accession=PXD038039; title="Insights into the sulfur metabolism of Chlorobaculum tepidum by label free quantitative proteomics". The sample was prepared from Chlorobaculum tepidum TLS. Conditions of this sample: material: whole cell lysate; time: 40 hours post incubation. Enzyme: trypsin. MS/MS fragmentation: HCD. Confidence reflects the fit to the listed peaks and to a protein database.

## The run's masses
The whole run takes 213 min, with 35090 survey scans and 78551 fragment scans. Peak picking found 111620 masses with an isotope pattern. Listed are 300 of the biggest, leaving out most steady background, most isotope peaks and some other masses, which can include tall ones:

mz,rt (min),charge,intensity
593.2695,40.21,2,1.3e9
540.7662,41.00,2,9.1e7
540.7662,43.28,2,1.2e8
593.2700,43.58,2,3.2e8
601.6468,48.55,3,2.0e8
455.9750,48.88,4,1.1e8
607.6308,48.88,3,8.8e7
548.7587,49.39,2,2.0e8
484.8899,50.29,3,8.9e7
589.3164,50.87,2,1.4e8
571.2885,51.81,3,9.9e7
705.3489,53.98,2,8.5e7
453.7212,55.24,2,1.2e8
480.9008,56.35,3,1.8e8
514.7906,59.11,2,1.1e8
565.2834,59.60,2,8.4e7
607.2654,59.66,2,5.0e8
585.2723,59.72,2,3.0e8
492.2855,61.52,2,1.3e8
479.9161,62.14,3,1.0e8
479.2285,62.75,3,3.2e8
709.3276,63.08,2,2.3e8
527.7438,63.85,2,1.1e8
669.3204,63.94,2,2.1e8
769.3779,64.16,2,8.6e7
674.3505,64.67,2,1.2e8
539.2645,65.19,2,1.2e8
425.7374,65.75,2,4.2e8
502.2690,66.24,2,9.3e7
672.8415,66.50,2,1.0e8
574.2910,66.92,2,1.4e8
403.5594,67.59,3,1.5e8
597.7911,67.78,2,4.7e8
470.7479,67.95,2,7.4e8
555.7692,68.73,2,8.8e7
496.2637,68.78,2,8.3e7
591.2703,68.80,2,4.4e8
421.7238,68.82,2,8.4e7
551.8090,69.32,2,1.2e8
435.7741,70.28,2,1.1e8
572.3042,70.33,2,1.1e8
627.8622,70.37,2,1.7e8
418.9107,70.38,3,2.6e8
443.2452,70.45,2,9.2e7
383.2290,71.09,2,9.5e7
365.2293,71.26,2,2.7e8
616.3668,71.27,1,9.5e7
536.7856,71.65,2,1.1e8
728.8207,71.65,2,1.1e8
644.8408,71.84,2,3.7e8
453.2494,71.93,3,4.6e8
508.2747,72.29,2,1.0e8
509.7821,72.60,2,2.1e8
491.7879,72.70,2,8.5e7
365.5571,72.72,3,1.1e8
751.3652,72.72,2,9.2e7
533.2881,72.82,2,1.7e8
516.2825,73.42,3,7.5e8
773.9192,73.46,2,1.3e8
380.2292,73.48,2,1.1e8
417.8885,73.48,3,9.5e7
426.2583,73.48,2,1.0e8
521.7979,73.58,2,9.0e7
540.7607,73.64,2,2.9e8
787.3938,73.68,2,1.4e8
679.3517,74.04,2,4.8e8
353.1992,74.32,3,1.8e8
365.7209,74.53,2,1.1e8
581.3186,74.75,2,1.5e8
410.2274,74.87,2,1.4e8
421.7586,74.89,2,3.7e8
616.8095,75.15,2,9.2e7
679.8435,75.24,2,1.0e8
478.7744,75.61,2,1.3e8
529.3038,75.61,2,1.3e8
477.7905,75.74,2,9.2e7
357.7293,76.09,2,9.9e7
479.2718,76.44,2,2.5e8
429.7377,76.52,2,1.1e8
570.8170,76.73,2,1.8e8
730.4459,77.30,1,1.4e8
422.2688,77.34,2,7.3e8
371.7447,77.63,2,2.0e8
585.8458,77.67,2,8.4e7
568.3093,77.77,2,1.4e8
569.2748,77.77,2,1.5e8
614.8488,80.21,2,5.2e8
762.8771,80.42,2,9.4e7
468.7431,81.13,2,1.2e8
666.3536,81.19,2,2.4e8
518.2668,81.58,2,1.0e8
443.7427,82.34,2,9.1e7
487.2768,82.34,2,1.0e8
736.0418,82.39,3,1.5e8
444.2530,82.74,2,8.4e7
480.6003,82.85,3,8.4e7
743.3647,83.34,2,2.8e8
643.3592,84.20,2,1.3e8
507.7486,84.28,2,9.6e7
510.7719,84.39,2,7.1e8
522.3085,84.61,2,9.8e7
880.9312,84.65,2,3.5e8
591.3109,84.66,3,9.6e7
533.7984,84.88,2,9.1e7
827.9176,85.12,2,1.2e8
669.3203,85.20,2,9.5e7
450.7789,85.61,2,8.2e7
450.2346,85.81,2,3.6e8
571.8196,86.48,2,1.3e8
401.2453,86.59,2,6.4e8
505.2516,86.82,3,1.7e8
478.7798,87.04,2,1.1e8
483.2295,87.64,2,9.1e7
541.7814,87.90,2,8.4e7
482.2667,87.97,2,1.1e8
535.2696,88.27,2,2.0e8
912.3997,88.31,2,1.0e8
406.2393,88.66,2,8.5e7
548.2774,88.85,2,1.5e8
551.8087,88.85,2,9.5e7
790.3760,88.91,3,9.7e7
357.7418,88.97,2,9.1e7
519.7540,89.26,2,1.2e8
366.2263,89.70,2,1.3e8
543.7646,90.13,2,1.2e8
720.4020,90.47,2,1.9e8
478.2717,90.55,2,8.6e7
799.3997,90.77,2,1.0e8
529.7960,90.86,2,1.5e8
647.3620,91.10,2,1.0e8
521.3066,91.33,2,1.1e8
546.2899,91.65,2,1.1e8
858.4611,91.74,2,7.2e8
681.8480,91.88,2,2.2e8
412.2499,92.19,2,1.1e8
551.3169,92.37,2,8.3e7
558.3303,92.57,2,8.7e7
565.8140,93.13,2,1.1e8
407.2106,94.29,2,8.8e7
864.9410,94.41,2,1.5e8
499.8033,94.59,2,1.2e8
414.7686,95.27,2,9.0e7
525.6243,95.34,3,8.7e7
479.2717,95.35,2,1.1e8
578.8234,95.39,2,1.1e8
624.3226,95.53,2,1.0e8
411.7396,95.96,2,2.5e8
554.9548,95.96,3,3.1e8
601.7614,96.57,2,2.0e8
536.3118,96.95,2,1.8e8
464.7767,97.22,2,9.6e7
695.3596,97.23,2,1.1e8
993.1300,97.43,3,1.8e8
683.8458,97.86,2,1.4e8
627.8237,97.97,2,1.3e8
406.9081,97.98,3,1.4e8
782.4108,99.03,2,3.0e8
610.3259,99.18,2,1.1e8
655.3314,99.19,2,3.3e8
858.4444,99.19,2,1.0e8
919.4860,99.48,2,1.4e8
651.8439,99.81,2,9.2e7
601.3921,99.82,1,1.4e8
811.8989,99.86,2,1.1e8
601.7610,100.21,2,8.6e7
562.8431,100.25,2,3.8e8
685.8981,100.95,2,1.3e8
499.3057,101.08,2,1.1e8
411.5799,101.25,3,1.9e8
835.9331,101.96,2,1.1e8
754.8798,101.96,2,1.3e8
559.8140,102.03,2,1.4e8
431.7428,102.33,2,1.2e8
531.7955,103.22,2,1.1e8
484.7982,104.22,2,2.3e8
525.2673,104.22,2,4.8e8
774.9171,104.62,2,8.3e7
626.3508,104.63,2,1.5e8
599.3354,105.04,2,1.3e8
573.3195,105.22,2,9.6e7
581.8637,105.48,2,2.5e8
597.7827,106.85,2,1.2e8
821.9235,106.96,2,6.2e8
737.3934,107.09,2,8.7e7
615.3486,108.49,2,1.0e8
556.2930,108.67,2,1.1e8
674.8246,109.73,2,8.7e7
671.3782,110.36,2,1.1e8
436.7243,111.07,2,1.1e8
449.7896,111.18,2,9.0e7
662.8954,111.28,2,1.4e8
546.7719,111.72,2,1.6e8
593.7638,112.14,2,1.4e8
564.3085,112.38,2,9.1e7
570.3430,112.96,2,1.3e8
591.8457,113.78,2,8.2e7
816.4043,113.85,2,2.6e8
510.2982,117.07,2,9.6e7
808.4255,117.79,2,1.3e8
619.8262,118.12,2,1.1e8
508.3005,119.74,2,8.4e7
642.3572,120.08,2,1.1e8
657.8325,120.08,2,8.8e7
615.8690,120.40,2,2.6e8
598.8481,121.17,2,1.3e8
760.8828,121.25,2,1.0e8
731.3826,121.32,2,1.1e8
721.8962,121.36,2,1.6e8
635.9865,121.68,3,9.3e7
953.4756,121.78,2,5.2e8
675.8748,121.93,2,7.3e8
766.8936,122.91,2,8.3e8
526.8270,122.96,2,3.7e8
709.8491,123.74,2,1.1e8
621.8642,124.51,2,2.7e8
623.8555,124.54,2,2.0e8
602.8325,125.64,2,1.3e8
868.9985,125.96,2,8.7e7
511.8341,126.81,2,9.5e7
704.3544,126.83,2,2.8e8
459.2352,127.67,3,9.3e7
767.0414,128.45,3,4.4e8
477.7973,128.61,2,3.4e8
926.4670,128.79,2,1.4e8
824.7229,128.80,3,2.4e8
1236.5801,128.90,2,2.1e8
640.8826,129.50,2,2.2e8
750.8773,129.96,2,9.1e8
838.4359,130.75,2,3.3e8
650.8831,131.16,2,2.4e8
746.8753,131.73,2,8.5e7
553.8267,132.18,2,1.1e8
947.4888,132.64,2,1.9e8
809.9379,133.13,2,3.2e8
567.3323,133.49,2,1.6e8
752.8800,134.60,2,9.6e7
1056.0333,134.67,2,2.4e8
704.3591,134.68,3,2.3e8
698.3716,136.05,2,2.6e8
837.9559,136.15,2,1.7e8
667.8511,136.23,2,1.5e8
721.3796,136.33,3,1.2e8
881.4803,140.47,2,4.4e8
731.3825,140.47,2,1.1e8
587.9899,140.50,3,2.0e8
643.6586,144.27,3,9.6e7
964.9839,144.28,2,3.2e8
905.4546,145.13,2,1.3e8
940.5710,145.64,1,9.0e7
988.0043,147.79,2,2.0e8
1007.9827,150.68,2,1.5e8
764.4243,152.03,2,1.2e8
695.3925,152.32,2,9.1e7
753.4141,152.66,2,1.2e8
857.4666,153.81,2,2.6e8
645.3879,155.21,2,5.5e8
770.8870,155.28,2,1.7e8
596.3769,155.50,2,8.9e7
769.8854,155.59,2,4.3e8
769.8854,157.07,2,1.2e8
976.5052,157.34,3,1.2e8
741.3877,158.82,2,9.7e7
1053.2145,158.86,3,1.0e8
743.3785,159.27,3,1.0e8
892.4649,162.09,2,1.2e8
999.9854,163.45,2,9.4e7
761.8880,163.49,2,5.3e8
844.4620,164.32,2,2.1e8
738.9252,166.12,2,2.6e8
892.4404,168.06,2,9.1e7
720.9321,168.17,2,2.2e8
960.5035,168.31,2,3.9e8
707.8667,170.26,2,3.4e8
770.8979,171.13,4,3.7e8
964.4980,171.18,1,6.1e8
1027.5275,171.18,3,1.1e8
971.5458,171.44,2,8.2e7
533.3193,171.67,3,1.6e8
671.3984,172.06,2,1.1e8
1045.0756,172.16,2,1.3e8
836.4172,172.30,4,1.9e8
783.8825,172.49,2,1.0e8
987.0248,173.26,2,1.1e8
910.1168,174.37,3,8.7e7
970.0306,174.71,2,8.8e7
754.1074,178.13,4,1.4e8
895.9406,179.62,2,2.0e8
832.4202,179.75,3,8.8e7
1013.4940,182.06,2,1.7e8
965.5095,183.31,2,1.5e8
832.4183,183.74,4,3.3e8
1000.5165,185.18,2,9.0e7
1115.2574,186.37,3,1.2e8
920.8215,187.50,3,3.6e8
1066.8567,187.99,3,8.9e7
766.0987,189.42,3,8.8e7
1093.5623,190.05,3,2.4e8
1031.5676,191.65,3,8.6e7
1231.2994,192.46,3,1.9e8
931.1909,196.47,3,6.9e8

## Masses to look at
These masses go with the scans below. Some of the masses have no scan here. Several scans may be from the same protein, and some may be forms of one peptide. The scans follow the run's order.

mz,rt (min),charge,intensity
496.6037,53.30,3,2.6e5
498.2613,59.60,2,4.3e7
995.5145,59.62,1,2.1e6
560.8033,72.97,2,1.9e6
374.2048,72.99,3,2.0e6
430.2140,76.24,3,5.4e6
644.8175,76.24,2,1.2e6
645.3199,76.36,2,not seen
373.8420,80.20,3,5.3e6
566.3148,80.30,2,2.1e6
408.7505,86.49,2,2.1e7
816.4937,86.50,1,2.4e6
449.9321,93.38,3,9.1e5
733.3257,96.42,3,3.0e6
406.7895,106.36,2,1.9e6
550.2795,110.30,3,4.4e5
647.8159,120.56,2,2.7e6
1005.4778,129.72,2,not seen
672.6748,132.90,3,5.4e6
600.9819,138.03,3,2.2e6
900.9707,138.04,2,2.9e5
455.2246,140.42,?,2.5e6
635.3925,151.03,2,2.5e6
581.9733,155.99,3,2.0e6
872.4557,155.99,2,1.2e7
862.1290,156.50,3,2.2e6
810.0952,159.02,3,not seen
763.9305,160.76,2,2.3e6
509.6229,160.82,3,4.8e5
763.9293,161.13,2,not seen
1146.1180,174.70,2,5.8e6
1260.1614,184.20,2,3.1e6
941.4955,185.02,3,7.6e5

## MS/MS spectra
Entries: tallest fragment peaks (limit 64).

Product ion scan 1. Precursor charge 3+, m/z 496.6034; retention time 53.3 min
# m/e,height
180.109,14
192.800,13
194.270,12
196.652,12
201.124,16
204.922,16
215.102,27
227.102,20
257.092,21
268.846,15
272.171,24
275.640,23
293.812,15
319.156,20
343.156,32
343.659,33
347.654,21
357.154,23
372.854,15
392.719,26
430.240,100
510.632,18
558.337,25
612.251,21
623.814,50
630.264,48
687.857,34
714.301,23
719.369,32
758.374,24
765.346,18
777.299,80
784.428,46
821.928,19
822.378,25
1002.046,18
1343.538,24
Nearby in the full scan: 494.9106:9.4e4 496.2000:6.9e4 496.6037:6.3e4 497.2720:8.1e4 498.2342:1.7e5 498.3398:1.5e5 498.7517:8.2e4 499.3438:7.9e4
Fragment matches:
y7 2+	392.719
y4	430.240
y5	558.337
y11 2+	623.814
y12 2+	687.857
y7	784.428
Peptide: IKNSFNPEKPGTR - 90%

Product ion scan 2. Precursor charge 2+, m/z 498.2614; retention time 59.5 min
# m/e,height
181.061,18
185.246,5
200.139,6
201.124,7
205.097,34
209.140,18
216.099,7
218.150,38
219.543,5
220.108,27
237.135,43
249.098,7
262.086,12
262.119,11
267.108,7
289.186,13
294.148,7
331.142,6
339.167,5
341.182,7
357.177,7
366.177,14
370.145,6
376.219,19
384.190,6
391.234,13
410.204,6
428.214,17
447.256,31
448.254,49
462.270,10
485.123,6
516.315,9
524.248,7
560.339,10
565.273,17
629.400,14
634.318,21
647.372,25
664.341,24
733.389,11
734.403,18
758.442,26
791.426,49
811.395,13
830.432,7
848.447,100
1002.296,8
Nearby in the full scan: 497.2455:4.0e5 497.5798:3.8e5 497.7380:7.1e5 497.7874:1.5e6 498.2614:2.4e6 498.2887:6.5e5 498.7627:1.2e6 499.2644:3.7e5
Fragment matches:
y2-H2O	200.139
y2-NH3	201.124
b2	205.097
y2	218.150
b3	262.119
y3	289.186
b4-H2O	331.142
y4	376.219
y5	447.256
y6	560.339
y7	647.372
y8	734.403
y9	791.426
y10-H2O	830.432
y10	848.447
Peptide: FGGSSIASAAK - 99%
Probable co-eluting peptide: VHELNAIAK (2+), giving b2 237.135, b3 366.177, y5 516.315, y6 629.400, b6 664.341, y7 758.442

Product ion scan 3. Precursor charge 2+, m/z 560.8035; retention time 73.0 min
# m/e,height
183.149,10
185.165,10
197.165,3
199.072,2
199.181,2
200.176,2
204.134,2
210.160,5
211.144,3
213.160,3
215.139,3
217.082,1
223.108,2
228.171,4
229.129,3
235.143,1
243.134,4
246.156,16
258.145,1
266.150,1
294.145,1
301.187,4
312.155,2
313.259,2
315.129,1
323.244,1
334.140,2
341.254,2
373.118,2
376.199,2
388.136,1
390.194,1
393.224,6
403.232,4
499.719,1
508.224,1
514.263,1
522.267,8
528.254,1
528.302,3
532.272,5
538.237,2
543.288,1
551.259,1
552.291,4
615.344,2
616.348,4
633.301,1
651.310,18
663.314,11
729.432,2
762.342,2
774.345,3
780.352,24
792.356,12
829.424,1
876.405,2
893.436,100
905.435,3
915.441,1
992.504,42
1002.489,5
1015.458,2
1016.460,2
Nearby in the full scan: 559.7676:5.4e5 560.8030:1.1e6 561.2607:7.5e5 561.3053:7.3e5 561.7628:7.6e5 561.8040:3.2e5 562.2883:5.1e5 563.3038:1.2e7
Fragment matches:
internal VL-CO	185.165
a2	200.176
b2-H2O	210.160
b2-NH3	211.144
internal VL	213.160
internal LE-CO	215.139
b2	228.171
y2-NH3	229.129
internal LE	243.134
y2	246.156
a3	313.259
b3-H2O	323.244
b3	341.254
y3-NH3	376.199
internal EEE	388.136
y3	393.224
y4	522.267
precursor-NH3 2+	552.291
y5-H2O	633.301
y5	651.310
y6-H2O	762.342
y6	780.352
y7-NH3	876.405
y7	893.436
y8	992.504
Peptide: KVLEEEFAR - 99%
Probable co-eluting peptide: ESIEMEVER (2+), giving b2 217.082, y3 403.232, y4 532.272, y5 663.314, y6 792.356, y7 905.435

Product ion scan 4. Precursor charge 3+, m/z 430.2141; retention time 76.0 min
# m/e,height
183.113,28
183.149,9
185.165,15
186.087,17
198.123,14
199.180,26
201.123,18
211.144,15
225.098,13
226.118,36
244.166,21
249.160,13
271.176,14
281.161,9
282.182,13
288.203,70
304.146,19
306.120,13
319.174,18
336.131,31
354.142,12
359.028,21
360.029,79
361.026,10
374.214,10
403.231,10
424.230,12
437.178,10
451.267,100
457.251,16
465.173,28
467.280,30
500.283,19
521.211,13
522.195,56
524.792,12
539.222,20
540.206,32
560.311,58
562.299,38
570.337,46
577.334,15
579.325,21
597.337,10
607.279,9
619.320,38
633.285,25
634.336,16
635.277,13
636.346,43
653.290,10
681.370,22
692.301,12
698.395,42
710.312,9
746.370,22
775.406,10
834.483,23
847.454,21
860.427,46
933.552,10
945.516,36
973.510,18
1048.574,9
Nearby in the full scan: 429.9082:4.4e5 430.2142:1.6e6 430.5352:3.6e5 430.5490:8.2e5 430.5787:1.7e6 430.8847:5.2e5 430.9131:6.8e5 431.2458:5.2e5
Fragment matches:
y2-NH3	271.176
y2	288.203
b3-H2O	336.131
b3	354.142
y3	451.267
b4-H2O	465.173
b5-H2O	522.195
b5	540.206
y4-NH3	562.299
y4	579.325
y5-NH3	619.320
b6-H2O	635.277
y5	636.346
b6	653.290
b7-H2O	692.301
b7	710.312
Peptide: ESHEGIGQYIR - 99%

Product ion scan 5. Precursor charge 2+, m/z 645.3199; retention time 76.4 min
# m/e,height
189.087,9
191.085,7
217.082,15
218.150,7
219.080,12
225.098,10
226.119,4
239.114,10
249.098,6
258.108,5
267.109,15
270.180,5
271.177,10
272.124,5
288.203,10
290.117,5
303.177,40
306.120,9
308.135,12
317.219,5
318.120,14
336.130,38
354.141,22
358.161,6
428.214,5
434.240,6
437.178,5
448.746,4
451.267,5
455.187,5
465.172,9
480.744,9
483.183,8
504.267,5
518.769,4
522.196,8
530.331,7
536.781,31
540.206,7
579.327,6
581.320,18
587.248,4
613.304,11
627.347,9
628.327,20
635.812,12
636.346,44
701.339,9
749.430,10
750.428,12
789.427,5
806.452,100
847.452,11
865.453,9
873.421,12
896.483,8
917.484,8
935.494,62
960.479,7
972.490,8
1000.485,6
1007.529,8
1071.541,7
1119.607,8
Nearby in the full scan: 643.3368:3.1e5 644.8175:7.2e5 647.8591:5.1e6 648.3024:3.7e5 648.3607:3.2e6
Fragment matches:
a2	189.087
b2	217.082
internal SH	225.098
internal HE-CO	239.114
internal HE-H2O	249.098
internal HE	267.109
y2-NH3	271.177
y2	288.203
b3-H2O	336.130
b3	354.141
y3-NH3	434.240
y3	451.267
a4	455.187
b4-H2O	465.172
b4	483.183
b5-H2O	522.196
y9 2+	536.781
b5	540.206
y4	579.327
precursor-H2O 2+	635.812
y5	636.346
y6	749.430
y6 M+1	750.428
y7-NH3	789.427
y7	806.452
y8-H2O	917.484
y8	935.494
Peptide: ESHEGIGQYIR with an M+1 precursor - 99%

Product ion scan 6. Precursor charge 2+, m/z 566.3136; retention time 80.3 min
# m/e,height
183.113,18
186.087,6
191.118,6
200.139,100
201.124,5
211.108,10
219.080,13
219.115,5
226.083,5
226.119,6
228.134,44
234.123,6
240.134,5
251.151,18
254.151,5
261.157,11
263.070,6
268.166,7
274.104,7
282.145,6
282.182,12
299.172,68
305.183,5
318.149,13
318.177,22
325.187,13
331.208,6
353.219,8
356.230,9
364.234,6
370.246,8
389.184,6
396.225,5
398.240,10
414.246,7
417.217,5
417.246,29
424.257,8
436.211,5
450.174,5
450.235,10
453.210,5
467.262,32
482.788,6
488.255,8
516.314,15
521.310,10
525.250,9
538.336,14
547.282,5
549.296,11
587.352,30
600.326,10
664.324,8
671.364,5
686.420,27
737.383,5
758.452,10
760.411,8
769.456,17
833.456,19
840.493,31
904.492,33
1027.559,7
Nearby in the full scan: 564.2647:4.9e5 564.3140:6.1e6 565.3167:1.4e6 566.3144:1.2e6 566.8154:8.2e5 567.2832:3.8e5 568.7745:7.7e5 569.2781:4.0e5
Fragment matches:
a2	200.139
b2-NH3	211.108
internal AM(ox)	219.080
b2	228.134
y2	261.157
b3-NH3	282.145
b3	299.172
internal AM(ox)V	318.149
y3	318.177
internal AM(ox)VA	389.184
internal M(ox)VAV	417.217
y4	417.246
y5	516.314
y6	587.352
y7	686.420
y8-CH4SO	769.456
y8	833.456
y9-CH4SO	840.493
y9	904.492
Peptide: NLAM(ox)VAVVGNK - 99%

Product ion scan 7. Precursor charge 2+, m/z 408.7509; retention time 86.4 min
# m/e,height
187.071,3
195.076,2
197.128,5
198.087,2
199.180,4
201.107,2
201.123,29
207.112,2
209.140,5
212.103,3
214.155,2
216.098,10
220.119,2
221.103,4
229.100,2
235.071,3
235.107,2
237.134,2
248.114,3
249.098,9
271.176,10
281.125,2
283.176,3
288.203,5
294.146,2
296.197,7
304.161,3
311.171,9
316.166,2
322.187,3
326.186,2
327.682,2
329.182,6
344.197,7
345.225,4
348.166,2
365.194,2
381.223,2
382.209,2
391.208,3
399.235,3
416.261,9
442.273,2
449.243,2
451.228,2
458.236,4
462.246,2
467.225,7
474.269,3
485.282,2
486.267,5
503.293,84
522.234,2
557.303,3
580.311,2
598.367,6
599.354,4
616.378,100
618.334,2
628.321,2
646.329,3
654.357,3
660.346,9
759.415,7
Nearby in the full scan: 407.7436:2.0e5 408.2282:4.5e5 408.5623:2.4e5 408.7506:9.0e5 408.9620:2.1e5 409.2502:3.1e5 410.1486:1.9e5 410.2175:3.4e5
Fragment matches:
internal SQ-H2O	198.087
b2	201.123
internal SQ	216.098
y2-NH3	271.176
y2	288.203
b3-H2O	296.197
internal ISQ-H2O	311.171
internal ISQ	329.182
y3-NH3	399.235
y3	416.261
y4-H2O	485.282
y4-NH3	486.267
y4	503.293
y5-H2O	598.367
y5-NH3	599.354
y5	616.378
Peptide: SLISQIR - 99%

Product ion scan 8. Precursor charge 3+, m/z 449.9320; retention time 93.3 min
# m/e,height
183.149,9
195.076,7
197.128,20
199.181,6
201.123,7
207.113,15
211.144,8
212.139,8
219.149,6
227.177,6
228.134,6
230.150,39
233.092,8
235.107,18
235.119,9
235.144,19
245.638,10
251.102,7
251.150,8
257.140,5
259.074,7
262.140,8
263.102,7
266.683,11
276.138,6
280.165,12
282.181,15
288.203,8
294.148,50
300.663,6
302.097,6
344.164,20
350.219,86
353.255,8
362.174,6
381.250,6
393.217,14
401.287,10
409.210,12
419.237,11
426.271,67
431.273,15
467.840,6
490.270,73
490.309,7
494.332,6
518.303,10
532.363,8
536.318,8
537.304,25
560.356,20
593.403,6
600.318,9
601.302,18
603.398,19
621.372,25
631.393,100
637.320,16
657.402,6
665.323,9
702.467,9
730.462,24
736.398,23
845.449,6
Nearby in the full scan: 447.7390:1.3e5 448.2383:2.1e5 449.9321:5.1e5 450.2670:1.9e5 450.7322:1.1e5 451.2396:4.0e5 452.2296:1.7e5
Fragment matches:
y2-CH4SO	230.150
y4 2+	245.638
y2-H2O	276.138
internal PLA	282.181
y2	294.148
internal PVM(ox)	344.164
b3	350.219
internal PLAV	381.250
y3	393.217
internal HPLA	419.237
y4-CH4SO	426.271
y4	490.270
a5	532.363
b5	560.356
y5-NH3	601.302
a6	603.398
b6	631.393
a7	702.467
b7	730.462
Peptide: VLHPLAVQPVM(ox)K - 99%

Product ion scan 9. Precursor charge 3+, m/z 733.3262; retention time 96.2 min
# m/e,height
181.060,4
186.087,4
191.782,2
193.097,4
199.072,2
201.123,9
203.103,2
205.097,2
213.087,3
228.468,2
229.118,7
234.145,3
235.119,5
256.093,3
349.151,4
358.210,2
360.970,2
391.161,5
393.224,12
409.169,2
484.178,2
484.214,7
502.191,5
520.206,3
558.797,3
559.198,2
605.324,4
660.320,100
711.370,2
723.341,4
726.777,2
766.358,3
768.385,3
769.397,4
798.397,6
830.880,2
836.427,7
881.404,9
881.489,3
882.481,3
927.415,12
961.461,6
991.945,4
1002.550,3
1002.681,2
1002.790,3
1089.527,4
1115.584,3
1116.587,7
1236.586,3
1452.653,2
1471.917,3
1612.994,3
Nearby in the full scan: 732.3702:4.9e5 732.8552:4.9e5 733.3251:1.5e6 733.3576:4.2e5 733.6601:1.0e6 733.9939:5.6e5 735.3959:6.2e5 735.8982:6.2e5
Fragment matches:
b2-H2O	199.072
internal LS	201.123
internal PD	213.087
b3-H2O	256.093
internal GADF	391.161
y3	393.224
internal SGYT	409.169
internal DPRD	484.214
b5-H2O	520.206
y12 2+	660.320
y7	723.341
y14 2+	766.358
y15 2+	830.880
y8	836.427
y16 2+	881.404
Peptide: ESGYTEPDPRDDLSGADFAR - 90%
Probable co-eluting peptide: VEFGAYSYTVNSK (2+), giving b2 229.118, y2 234.145, y6 711.370, y7 798.397, y8 961.461, y10 1089.527, y11 1236.586

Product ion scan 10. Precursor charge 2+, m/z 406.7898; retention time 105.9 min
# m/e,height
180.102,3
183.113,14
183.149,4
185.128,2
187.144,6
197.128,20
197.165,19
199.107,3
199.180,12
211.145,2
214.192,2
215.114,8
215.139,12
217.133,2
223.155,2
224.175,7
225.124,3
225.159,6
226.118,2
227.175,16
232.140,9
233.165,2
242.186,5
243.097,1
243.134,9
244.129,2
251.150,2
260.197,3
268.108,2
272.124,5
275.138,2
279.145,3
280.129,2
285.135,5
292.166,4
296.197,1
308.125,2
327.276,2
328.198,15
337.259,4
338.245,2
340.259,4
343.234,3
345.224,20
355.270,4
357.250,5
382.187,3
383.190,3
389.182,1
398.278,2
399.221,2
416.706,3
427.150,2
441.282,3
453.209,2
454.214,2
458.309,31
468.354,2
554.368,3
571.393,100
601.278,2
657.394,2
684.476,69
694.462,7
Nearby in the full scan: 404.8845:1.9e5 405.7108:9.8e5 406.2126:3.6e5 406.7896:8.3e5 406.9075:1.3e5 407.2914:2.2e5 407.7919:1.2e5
Fragment matches:
internal LL-CO	199.180
a2	214.192
y2-NH3	215.114
b2-H2O	224.175
b2-NH3	225.159
internal LL	227.175
y2	232.140
b2	242.186
a3	327.276
y3-NH3	328.198
b3-H2O	337.259
b3-NH3	338.245
internal LLI	340.259
y3	345.224
b3	355.270
precursor-NH3 2+	398.278
y4-NH3	441.282
y4	458.309
b4	468.354
y5-NH3	554.368
y5	571.393
y6	684.476
Peptide: KLLILGR - 99%

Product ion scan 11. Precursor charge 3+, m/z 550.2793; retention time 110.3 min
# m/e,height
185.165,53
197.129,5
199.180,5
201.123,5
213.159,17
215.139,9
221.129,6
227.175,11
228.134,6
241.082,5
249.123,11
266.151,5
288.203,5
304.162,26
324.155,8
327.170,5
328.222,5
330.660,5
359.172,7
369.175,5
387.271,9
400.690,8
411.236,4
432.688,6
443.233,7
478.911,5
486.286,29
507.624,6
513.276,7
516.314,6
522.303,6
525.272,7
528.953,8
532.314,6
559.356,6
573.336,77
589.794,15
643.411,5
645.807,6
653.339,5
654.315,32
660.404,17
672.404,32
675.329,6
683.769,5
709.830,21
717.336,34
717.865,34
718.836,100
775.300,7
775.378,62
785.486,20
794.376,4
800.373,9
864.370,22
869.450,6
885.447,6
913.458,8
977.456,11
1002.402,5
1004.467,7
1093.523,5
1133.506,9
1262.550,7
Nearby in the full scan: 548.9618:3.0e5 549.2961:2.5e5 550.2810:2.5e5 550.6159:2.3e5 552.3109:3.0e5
Fragment matches:
a2	185.165
b2	213.159
y2	304.162
y8 2+	525.272
y9 2+	589.794
y10-NH3 2+	645.807
y10 2+	654.315
y5	675.329
y11-H2O 2+	709.830
y11 2+	718.836
y12 2+	775.378
y7-NH3	885.447
Peptide: VLEEEFAREIEER - 99%
Probable co-eluting peptide: RLNEM(ox)GM(ox)LVGEIVR (3+), giving y3 387.271, b4 513.276, y4 516.314, y5 573.336, y6 672.404, b6 717.336, y7 785.486, b7 864.370, b8 977.456

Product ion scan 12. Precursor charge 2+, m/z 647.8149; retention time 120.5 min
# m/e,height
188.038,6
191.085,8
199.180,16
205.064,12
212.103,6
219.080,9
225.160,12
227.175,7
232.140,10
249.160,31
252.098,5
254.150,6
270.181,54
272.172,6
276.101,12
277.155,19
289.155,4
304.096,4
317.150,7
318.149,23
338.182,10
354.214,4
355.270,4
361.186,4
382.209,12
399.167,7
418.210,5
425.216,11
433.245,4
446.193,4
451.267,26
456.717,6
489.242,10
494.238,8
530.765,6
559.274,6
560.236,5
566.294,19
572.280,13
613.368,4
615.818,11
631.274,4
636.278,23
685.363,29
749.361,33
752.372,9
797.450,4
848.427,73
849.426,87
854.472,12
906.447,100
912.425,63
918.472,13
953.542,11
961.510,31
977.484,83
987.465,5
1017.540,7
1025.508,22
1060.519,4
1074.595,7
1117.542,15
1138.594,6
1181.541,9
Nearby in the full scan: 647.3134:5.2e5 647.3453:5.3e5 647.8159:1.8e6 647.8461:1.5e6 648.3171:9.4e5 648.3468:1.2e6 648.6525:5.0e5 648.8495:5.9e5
Fragment matches:
b3-CH4SO	254.150
internal GM(ox)A	276.101
b3	318.149
y2	338.182
b5-CH4SO	382.209
internal PWD	399.167
y6 2+	425.216
y3	451.267
y8 2+	489.242
y4	566.294
precursor-CH4SO 2+	615.818
y5	752.372
y6	849.426
y7	906.447
y8	977.484
y9-CH4SO	1060.519
y10-CH4SO	1117.542
y10	1181.541
Peptide: LGM(ox)AGPWDLYR - 99%
Probable co-eluting peptide: GVLIYLM(ox)QEGR (2+), giving y2 232.140, b3 270.181, y3 361.186, y5 636.278, y6 749.361, y7 912.425, y8 1025.508, y9 1138.594

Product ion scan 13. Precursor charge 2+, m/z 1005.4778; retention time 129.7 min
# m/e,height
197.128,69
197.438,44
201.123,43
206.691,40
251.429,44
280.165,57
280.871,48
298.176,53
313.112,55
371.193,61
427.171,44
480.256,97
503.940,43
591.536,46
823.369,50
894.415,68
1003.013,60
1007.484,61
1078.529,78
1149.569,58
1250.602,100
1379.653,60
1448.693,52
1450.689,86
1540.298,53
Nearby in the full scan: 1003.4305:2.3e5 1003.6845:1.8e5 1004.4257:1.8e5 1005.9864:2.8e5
Fragment matches:
b2	201.123
y4	480.256
y8	823.369
y9	894.415
y10	1007.484
y11	1078.529
y12	1149.569
y13	1250.602
y14	1379.653
y15	1450.689
Peptide: VTDMLAETAALAGNGDAAYR - 90%

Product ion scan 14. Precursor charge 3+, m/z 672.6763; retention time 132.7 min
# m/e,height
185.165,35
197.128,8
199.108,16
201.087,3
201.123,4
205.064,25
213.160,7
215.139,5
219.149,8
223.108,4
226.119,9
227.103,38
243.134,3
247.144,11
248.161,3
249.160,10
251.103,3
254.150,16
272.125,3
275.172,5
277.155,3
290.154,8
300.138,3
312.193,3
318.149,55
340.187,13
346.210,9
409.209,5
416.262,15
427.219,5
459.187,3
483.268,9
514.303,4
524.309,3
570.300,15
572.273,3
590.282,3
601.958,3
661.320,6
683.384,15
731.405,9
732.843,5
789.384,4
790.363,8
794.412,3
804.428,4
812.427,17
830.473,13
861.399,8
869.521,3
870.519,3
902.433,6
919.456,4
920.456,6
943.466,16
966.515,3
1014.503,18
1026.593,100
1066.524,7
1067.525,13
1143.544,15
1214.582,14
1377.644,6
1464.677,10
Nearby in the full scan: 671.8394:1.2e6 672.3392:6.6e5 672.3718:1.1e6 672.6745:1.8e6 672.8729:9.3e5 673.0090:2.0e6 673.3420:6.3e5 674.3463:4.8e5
Fragment matches:
a2	185.165
y2-NH3	201.123
b2	213.160
internal AEA	272.125
y3	275.172
internal IPE	340.187
y4	346.210
internal PEIS	427.219
y5	483.268
y6	570.300
y11 2+	572.273
internal PEISY	590.282
y17 3+	601.958
internal PEISYA	661.320
y7	683.384
y14 2+	732.843
y15 2+	789.384
y8-H2O	794.412
y8	812.427
y17 2+	902.433
y9	943.466
y10	1014.503
y11	1143.544
y12	1214.582
y13	1377.644
y14	1464.677
Peptide: VIPEISYAEAMELSHAGAK - 99%

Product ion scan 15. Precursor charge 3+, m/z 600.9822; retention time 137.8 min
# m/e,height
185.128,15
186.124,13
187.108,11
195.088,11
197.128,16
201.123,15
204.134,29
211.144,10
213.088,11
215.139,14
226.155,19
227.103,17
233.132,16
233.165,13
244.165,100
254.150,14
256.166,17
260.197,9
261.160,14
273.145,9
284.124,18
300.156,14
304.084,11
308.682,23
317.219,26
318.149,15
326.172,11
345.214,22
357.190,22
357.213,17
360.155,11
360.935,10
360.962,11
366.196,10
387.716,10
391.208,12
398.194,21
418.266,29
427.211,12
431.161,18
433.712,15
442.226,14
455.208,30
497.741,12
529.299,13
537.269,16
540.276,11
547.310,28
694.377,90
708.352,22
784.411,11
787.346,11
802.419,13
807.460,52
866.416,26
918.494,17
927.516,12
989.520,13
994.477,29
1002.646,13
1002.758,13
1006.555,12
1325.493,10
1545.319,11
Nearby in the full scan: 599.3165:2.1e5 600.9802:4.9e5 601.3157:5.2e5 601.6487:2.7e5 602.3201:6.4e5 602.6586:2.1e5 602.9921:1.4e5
Fragment matches:
y2-H2O	186.124
y2-NH3	187.108
internal GH	195.088
b2-CH4SO	197.128
y4-NH3 2+	201.123
y2	204.134
internal TL	215.139
a2	233.132
internal LF-CO	233.165
b3-CH4SO	254.150
internal LF	261.160
y3	317.219
b3	318.149
b4-CH4SO	391.208
b8 2+	398.194
y4	418.266
a4	427.211
b9 2+	433.712
b4	455.208
b10 2+	497.741
y5-H2O	529.299
internal PGVSAQ	540.276
y5	547.310
y6	694.377
b7	708.352
b9-CH4SO	802.419
y7	807.460
b9	866.416
y8-NH3	918.494
b10	994.477
y9	1006.555
Peptide: M(ox)LGHPGVSAQLFETLGK - 99%

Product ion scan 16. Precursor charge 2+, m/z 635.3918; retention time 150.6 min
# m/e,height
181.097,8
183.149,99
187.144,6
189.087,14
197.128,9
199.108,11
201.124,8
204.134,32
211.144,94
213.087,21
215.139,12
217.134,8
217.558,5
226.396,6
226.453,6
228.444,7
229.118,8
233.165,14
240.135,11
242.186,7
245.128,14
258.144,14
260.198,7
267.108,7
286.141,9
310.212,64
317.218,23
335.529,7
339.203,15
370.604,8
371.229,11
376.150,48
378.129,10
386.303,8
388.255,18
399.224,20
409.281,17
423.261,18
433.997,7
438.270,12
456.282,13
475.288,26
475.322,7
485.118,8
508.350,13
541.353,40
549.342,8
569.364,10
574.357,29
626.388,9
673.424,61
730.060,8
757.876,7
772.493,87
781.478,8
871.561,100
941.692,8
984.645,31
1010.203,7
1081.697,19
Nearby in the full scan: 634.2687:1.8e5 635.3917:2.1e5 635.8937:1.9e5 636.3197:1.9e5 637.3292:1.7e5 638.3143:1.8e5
Fragment matches:
internal TP-H2O	181.097
internal PL-CO	183.149
b2	189.087
internal TP	199.108
y2	204.134
internal PL	211.144
a3	258.144
b3	286.141
internal PLV	310.212
y3	317.218
y4-NH3	371.229
y4	388.255
b4	399.224
internal PLVV	409.281
y5	475.288
internal PLVVV	508.350
y11 2+	541.353
y6	574.357
precursor-H2O 2+	626.388
y7	673.424
y8	772.493
y9	871.561
y10	984.645
y11	1081.697
Peptide: STPLVVVVSAIGK - 99%

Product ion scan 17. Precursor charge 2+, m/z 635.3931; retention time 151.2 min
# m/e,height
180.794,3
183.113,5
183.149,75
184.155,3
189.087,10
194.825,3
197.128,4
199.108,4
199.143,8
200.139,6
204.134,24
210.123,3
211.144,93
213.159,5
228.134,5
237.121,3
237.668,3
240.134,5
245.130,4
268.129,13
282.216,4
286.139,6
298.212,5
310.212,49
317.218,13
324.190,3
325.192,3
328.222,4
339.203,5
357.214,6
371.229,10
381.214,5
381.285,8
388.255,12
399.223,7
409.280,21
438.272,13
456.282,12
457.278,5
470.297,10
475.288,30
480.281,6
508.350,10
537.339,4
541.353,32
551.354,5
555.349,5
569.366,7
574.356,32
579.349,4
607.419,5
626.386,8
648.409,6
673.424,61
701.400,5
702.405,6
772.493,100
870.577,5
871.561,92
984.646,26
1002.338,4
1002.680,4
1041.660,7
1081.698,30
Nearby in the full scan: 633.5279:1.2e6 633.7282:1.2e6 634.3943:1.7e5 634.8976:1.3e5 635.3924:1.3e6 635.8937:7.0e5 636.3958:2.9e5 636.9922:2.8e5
The same precursor as scan 16. Recurring here: scan 16's y5, y6, y7, y8, y9, y10, y11 and y11 2+.
Fragment matches:
internal PL-CO	183.149
b2	189.087
internal TP	199.108
internal VV	199.143
y2	204.134
internal PL	211.144
internal LV	213.159
b3-H2O	268.129
b3	286.139
internal VVV	298.212
internal PLV	310.212
y3	317.218
internal VVSA	357.214
y4-NH3	371.229
b4-H2O	381.214
y4	388.255
b4	399.223
internal PLVV	409.280
y5-H2O	457.278
y5	475.288
b5-H2O	480.281
internal PLVVV	508.350
y11 2+	541.353
y6	574.356
b6-H2O	579.349
internal PLVVVV	607.419
precursor-H2O 2+	626.386
y7	673.424
y8	772.493
y9	871.561
y10	984.646
y11	1081.698
Peptide: STPLVVVVSAIGK - 99%

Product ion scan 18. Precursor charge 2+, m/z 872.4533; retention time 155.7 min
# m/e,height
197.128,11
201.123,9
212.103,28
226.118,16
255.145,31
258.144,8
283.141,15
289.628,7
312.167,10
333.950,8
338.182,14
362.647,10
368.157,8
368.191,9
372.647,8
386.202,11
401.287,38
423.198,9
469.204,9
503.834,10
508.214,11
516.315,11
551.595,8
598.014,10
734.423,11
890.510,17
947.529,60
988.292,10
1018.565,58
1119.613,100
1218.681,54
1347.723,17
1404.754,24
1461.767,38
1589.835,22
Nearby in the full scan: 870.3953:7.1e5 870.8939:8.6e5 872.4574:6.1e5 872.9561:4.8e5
Fragment matches:
internal VT	201.123
b3	212.103
internal PGA	226.118
a4	255.145
b4	283.141
y3	401.287
internal PGAGGE	469.204
b7-H2O	508.214
y4	516.315
y6	734.423
y8	890.510
y9	947.529
y10	1018.565
y11	1119.613
y12	1218.681
y13	1347.723
y14	1404.754
y15	1461.767
y17	1589.835
Peptide: GPGAGGEVTAGGVFADILR - 99%

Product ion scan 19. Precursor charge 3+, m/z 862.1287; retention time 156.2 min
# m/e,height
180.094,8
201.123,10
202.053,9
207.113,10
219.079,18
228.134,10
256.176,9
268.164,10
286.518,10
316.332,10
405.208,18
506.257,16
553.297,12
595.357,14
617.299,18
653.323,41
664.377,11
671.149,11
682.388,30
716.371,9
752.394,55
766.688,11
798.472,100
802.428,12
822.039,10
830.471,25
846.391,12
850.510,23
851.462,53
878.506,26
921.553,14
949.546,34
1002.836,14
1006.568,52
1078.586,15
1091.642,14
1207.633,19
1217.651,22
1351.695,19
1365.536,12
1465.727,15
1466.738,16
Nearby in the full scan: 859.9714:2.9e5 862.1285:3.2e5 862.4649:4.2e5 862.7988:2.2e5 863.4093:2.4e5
Fragment matches:
internal LN	228.134
b2	256.176
internal PVA	268.164
y3	405.208
y4	506.257
b5	595.357
y5	653.323
b6-H2O	664.377
b6	682.388
y6	752.394
a8	850.510
y7	851.462
b8	878.506
a9	921.553
b9	949.546
b10	1006.568
y9	1078.586
y10	1207.633
y12	1351.695
y13	1465.727
y13 M+1	1466.738
Peptide: RVPLESPVAGLNGSENLVVFTTER - 99%

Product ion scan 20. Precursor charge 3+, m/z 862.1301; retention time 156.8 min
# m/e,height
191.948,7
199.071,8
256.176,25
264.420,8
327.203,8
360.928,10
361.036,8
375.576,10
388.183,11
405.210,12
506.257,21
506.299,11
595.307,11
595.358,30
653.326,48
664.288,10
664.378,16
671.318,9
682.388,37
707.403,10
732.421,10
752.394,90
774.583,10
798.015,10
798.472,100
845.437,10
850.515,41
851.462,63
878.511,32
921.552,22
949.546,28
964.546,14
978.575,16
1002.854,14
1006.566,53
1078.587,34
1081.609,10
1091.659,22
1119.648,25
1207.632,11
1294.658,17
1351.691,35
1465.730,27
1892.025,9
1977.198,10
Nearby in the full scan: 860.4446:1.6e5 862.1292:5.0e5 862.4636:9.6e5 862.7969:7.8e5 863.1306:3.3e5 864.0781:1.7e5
The same precursor as scan 19. Shared peaks include that scan's y4, y5, y6, y7, y9, y10, y12 and y13.
Fragment matches:
b2	256.176
internal NLV	327.203
y3-NH3	388.183
y3	405.210
y4	506.257
b5	595.358
y5	653.326
b6-H2O	664.378
b6	682.388
y6	752.394
a8	850.515
y7	851.462
b8	878.511
a9	921.552
b9	949.546
y8	964.546
a10	978.575
b10	1006.566
y9	1078.587
a11	1091.659
b11	1119.648
y10	1207.632
y11	1294.658
y12	1351.691
y13	1465.730
Peptide: RVPLESPVAGLNGSENLVVFTTER - 99%

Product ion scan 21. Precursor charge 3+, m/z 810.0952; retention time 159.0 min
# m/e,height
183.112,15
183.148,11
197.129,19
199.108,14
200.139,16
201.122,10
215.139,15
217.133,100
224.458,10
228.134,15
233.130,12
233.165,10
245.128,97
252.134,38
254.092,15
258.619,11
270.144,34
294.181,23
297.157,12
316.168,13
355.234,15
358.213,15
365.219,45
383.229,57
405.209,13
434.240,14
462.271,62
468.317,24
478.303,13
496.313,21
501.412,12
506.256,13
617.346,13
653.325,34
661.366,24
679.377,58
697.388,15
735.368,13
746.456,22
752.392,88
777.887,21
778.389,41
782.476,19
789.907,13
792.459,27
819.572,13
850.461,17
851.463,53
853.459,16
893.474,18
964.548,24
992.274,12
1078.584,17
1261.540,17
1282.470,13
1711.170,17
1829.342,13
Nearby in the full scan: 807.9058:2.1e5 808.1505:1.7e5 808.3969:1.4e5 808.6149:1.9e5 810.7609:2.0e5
Compared with scan 19, this peptide measures about 156.10 Da lighter. Recurring here: that scan's y3, y4, y5, y6, y7 and y9. Shifted by that mass: that scan's b10 to 850.461 (b9 here).
Fragment matches:
b2	197.129
internal VAG	228.134
y3	405.209
y4	506.256
y5	653.325
y6-NH3	735.368
y6	752.392
y14 2+	789.907
b9	850.461
y7	851.463
y8	964.548
y9	1078.584
Peptide: VPLESPVAGLNGSENLVVFTTER - 90%

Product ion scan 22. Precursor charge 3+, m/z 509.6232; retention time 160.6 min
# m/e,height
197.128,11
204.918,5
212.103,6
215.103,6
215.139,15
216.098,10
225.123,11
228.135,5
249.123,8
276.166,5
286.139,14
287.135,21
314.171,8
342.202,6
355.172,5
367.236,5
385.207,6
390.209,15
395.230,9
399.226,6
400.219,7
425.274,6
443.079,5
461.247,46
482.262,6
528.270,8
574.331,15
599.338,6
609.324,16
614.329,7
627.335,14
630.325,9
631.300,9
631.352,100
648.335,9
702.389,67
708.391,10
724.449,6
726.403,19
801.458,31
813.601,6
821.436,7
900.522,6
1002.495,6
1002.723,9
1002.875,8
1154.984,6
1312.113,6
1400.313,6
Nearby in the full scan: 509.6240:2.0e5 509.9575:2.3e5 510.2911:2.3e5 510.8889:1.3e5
Fragment matches:
internal DV	215.103
a2	215.139
internal NT	216.098
b2-H2O	225.123
internal VAG	228.135
y2	276.166
internal GLD	286.139
internal ANT	287.135
internal DVV	314.171
internal GLDV	385.207
y3	390.209
b4-H2O	395.230
internal LGLD	399.226
internal LANT	400.219
y4	461.247
b5	528.270
y5	574.331
a6	599.338
b6-H2O	609.324
y6-NH3	614.329
b6	627.335
y6	631.352
y7	702.389
b7-H2O	708.391
b7	726.403
y8	801.458
y9	900.522
Peptide: ELGLDVVVAGLANTR - 99%

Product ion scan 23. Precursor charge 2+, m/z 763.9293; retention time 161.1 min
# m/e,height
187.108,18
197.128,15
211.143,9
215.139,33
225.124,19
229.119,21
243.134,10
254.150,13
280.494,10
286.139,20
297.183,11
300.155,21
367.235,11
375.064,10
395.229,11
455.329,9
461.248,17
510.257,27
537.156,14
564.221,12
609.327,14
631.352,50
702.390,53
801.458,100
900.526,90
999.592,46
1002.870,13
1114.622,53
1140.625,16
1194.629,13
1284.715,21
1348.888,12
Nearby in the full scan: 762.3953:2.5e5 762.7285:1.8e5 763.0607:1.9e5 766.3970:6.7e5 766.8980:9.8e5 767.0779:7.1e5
Same neutral mass as scan 22, in a different charge state. Recurring here: that scan's y4, y6, y7, y8 and y9.
Fragment matches:
a2	215.139
b2-H2O	225.124
internal LD	229.119
b2	243.134
internal GLD	286.139
b3	300.155
b4-H2O	395.229
y4	461.248
b5-H2O	510.257
b6-H2O	609.327
y6	631.352
y7	702.390
y8	801.458
y9	900.526
y10	999.592
y11	1114.622
Peptide: ELGLDVVVAGLANTR - 99%

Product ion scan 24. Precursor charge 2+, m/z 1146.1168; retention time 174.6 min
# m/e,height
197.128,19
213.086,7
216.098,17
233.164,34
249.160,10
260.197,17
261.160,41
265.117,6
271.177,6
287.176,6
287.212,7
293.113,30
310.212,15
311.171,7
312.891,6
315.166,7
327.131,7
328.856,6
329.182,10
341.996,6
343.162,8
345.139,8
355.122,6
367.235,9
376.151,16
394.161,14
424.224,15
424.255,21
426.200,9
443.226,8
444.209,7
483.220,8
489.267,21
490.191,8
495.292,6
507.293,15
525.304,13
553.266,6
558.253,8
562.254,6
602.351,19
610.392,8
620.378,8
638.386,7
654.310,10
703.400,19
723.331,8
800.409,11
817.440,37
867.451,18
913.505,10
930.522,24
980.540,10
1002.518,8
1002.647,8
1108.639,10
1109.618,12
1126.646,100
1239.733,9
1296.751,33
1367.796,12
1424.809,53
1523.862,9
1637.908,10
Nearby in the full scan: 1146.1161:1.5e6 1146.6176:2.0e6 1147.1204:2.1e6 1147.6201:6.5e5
Fragment matches:
internal PV	197.128
internal TN	216.098
a2	233.164
y2	260.197
b2	261.160
internal YE-CO	265.117
internal YE	293.113
internal LPV	310.212
internal INT-H2O	311.171
internal TNV	315.166
internal ETN-H2O	327.131
internal INT	329.182
internal LND	343.162
internal ETN	345.139
internal GLPV	367.235
internal YET-H2O	376.151
internal YET	394.161
b3	424.224
internal PVIN	424.255
internal NTLN	443.226
internal ETNV	444.209
y4	489.267
internal PVINT	525.304
b4	553.266
y5	602.351
internal PVINTL	638.386
b5	654.310
y6	703.400
y7-NH3	800.409
y7	817.440
y8-NH3	913.505
y8	930.522
y10-H2O	1108.639
y10-NH3	1109.618
y10	1126.646
y11	1239.733
y12	1296.751
y13	1367.796
y14	1424.809
y15	1523.862
y16	1637.908
Peptide: FLYETNVGAGLPVINTLNDLK - 99%

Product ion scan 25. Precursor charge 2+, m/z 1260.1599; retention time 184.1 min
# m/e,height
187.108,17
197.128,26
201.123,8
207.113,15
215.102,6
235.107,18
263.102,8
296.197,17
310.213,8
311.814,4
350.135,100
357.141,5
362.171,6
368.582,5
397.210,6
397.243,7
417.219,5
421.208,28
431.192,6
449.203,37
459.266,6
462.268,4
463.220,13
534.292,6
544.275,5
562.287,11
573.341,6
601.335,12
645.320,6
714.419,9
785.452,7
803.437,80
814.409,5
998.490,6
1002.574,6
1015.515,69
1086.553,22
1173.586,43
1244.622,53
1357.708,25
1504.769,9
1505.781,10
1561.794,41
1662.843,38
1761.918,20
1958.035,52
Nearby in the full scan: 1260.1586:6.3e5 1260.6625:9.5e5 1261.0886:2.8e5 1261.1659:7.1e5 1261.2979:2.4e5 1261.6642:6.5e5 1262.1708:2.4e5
Fragment matches:
internal SV	187.108
internal PV	197.128
internal VT	201.123
a2	207.113
internal DV	215.102
b2	235.107
internal FD	263.102
internal PVV	296.197
internal VLP	310.213
b3	350.135
internal PDGS	357.141
internal FDV	362.171
internal PVVT	397.243
a4	421.208
b4-H2O	431.192
b4	449.203
y4	459.266
a5	534.292
b5-H2O	544.275
b5	562.287
internal PVVTGF	601.335
y8	803.437
y10-NH3	998.490
y10	1015.515
y11	1086.553
y12	1173.586
y13	1244.622
y14	1357.708
y15	1504.769
y15 M+1	1505.781
y16	1561.794
y17	1662.843
y18	1761.918
y20	1958.035
Peptide: SFDVLPVVTGFIASAPDGSVTNLGR - 99%

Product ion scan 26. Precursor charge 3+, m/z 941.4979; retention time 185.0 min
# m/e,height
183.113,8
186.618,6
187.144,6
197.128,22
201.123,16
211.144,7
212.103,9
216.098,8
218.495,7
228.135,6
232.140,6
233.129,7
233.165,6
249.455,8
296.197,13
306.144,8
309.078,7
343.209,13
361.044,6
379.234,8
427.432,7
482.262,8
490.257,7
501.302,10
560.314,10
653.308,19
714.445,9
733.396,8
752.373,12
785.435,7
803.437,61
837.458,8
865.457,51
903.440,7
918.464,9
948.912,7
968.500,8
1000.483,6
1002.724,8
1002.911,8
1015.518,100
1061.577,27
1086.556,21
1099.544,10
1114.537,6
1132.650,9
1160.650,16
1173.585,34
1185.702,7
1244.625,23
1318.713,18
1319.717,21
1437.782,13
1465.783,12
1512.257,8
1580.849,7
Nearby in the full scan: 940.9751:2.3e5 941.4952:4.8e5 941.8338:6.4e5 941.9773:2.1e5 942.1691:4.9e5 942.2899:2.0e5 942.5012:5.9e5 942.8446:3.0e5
Compared with scan 25, this peptide measures about 303.17 Da heavier. Shared peaks include that scan's y8, y10, y11, y12 and y13. Shifted by that mass: that scan's b3 to 653.308 (b5 here), b4 to 752.373 (b6 here), b5 to 865.457 (b7 here).
Fragment matches:
internal VT-H2O	183.113
internal PV	197.128
internal VT	201.123
internal LP	211.144
internal TN	216.098
internal NL	228.135
y2	232.140
internal PVV	296.197
internal TGF	306.144
y5	560.314
b5	653.308
b13 2+	733.396
b6	752.373
y8	803.437
a7	837.458
b7	865.457
y9	918.464
y10	1015.518
b9	1061.577
y11	1086.556
a10	1132.650
b10	1160.650
y12	1173.585
y13	1244.625
b12	1318.713
b12 M+1	1319.717
a13	1437.782
b13	1465.783
Peptide: FRSFDVLPVVTGFIASAPDGSVTNLGR - 99%

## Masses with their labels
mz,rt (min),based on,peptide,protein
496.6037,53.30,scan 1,IKNSFNPEKPGTR,Aspartokinase/homoserine dehydrogenase (Q8KAX1)
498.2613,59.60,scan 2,FGGSSIASAAK,Aspartokinase/homoserine dehydrogenase (Q8KAX1)
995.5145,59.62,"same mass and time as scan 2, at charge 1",FGGSSIASAAK,Aspartokinase/homoserine dehydrogenase (Q8KAX1)
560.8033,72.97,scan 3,KVLEEEFAR,Aspartokinase/homoserine dehydrogenase (Q8KAX1)
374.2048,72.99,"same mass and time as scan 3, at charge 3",KVLEEEFAR,Aspartokinase/homoserine dehydrogenase (Q8KAX1)
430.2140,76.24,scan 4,ESHEGIGQYIR,Aspartokinase/homoserine dehydrogenase (Q8KAX1)
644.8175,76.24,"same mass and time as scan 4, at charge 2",ESHEGIGQYIR,Aspartokinase/homoserine dehydrogenase (Q8KAX1)
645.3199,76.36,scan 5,ESHEGIGQYIR with an M+1 precursor,Aspartokinase/homoserine dehydrogenase (Q8KAX1)
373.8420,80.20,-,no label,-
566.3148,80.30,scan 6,NLAM(ox)VAVVGNK,Aspartokinase/homoserine dehydrogenase (Q8KAX1)
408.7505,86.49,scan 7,SLISQIR,Aspartokinase/homoserine dehydrogenase (Q8KAX1)
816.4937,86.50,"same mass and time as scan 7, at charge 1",SLISQIR,Aspartokinase/homoserine dehydrogenase (Q8KAX1)
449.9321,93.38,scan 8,VLHPLAVQPVM(ox)K,Aspartokinase/homoserine dehydrogenase (Q8KAX1)
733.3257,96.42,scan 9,ESGYTEPDPRDDLSGADFAR,Aspartokinase/homoserine dehydrogenase (Q8KAX1)
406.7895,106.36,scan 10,KLLILGR,Aspartokinase/homoserine dehydrogenase (Q8KAX1)
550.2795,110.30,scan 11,VLEEEFAREIEER,Aspartokinase/homoserine dehydrogenase (Q8KAX1)
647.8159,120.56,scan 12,LGM(ox)AGPWDLYR,Aspartokinase/homoserine dehydrogenase (Q8KAX1)
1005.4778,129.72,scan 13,VTDMLAETAALAGNGDAAYR,Aspartokinase/homoserine dehydrogenase (Q8KAX1)
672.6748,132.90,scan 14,VIPEISYAEAMELSHAGAK,Aspartokinase/homoserine dehydrogenase (Q8KAX1)
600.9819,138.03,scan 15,M(ox)LGHPGVSAQLFETLGK,Aspartokinase/homoserine dehydrogenase (Q8KAX1)
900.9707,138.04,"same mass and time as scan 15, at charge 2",M(ox)LGHPGVSAQLFETLGK,Aspartokinase/homoserine dehydrogenase (Q8KAX1)
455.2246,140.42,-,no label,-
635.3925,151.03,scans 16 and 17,STPLVVVVSAIGK,Aspartokinase/homoserine dehydrogenase (Q8KAX1)
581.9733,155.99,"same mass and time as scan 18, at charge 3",GPGAGGEVTAGGVFADILR,Aspartokinase/homoserine dehydrogenase (Q8KAX1)
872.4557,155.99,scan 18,GPGAGGEVTAGGVFADILR,Aspartokinase/homoserine dehydrogenase (Q8KAX1)
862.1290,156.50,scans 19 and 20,RVPLESPVAGLNGSENLVVFTTER,Aspartokinase/homoserine dehydrogenase (Q8KAX1)
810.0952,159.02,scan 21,VPLESPVAGLNGSENLVVFTTER,Aspartokinase/homoserine dehydrogenase (Q8KAX1)
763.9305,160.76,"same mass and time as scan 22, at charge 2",ELGLDVVVAGLANTR,Aspartokinase/homoserine dehydrogenase (Q8KAX1)
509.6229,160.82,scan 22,ELGLDVVVAGLANTR,Aspartokinase/homoserine dehydrogenase (Q8KAX1)
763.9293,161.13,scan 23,ELGLDVVVAGLANTR,Aspartokinase/homoserine dehydrogenase (Q8KAX1)
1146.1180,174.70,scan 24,FLYETNVGAGLPVINTLNDLK,Aspartokinase/homoserine dehydrogenase (Q8KAX1)
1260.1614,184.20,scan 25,SFDVLPVVTGFIASAPDGSVTNLGR,Aspartokinase/homoserine dehydrogenase (Q8KAX1)
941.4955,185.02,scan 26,FRSFDVLPVVTGFIASAPDGSVTNLGR,Aspartokinase/homoserine dehydrogenase (Q8KAX1)

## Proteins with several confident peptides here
- Scans 1, 2, 3, 4, 5, 6, 7, 8, 9, 10, 11, 12, 13, 14, 15, 16, 17, 18, 19, 20, 21, 22, 23, 24, 25 and 26: 22 peptides of Aspartokinase/homoserine dehydrogenase (CT2030, Q8KAX1). These scans cover residues 6-16, 30-62, 175-201, 242-272, 279-291, 372-385, 395-422, 479-485, 494-508, 530-540, 581-591, 604-624, 663-689, 761-784 and 794-812 of its 818 residues.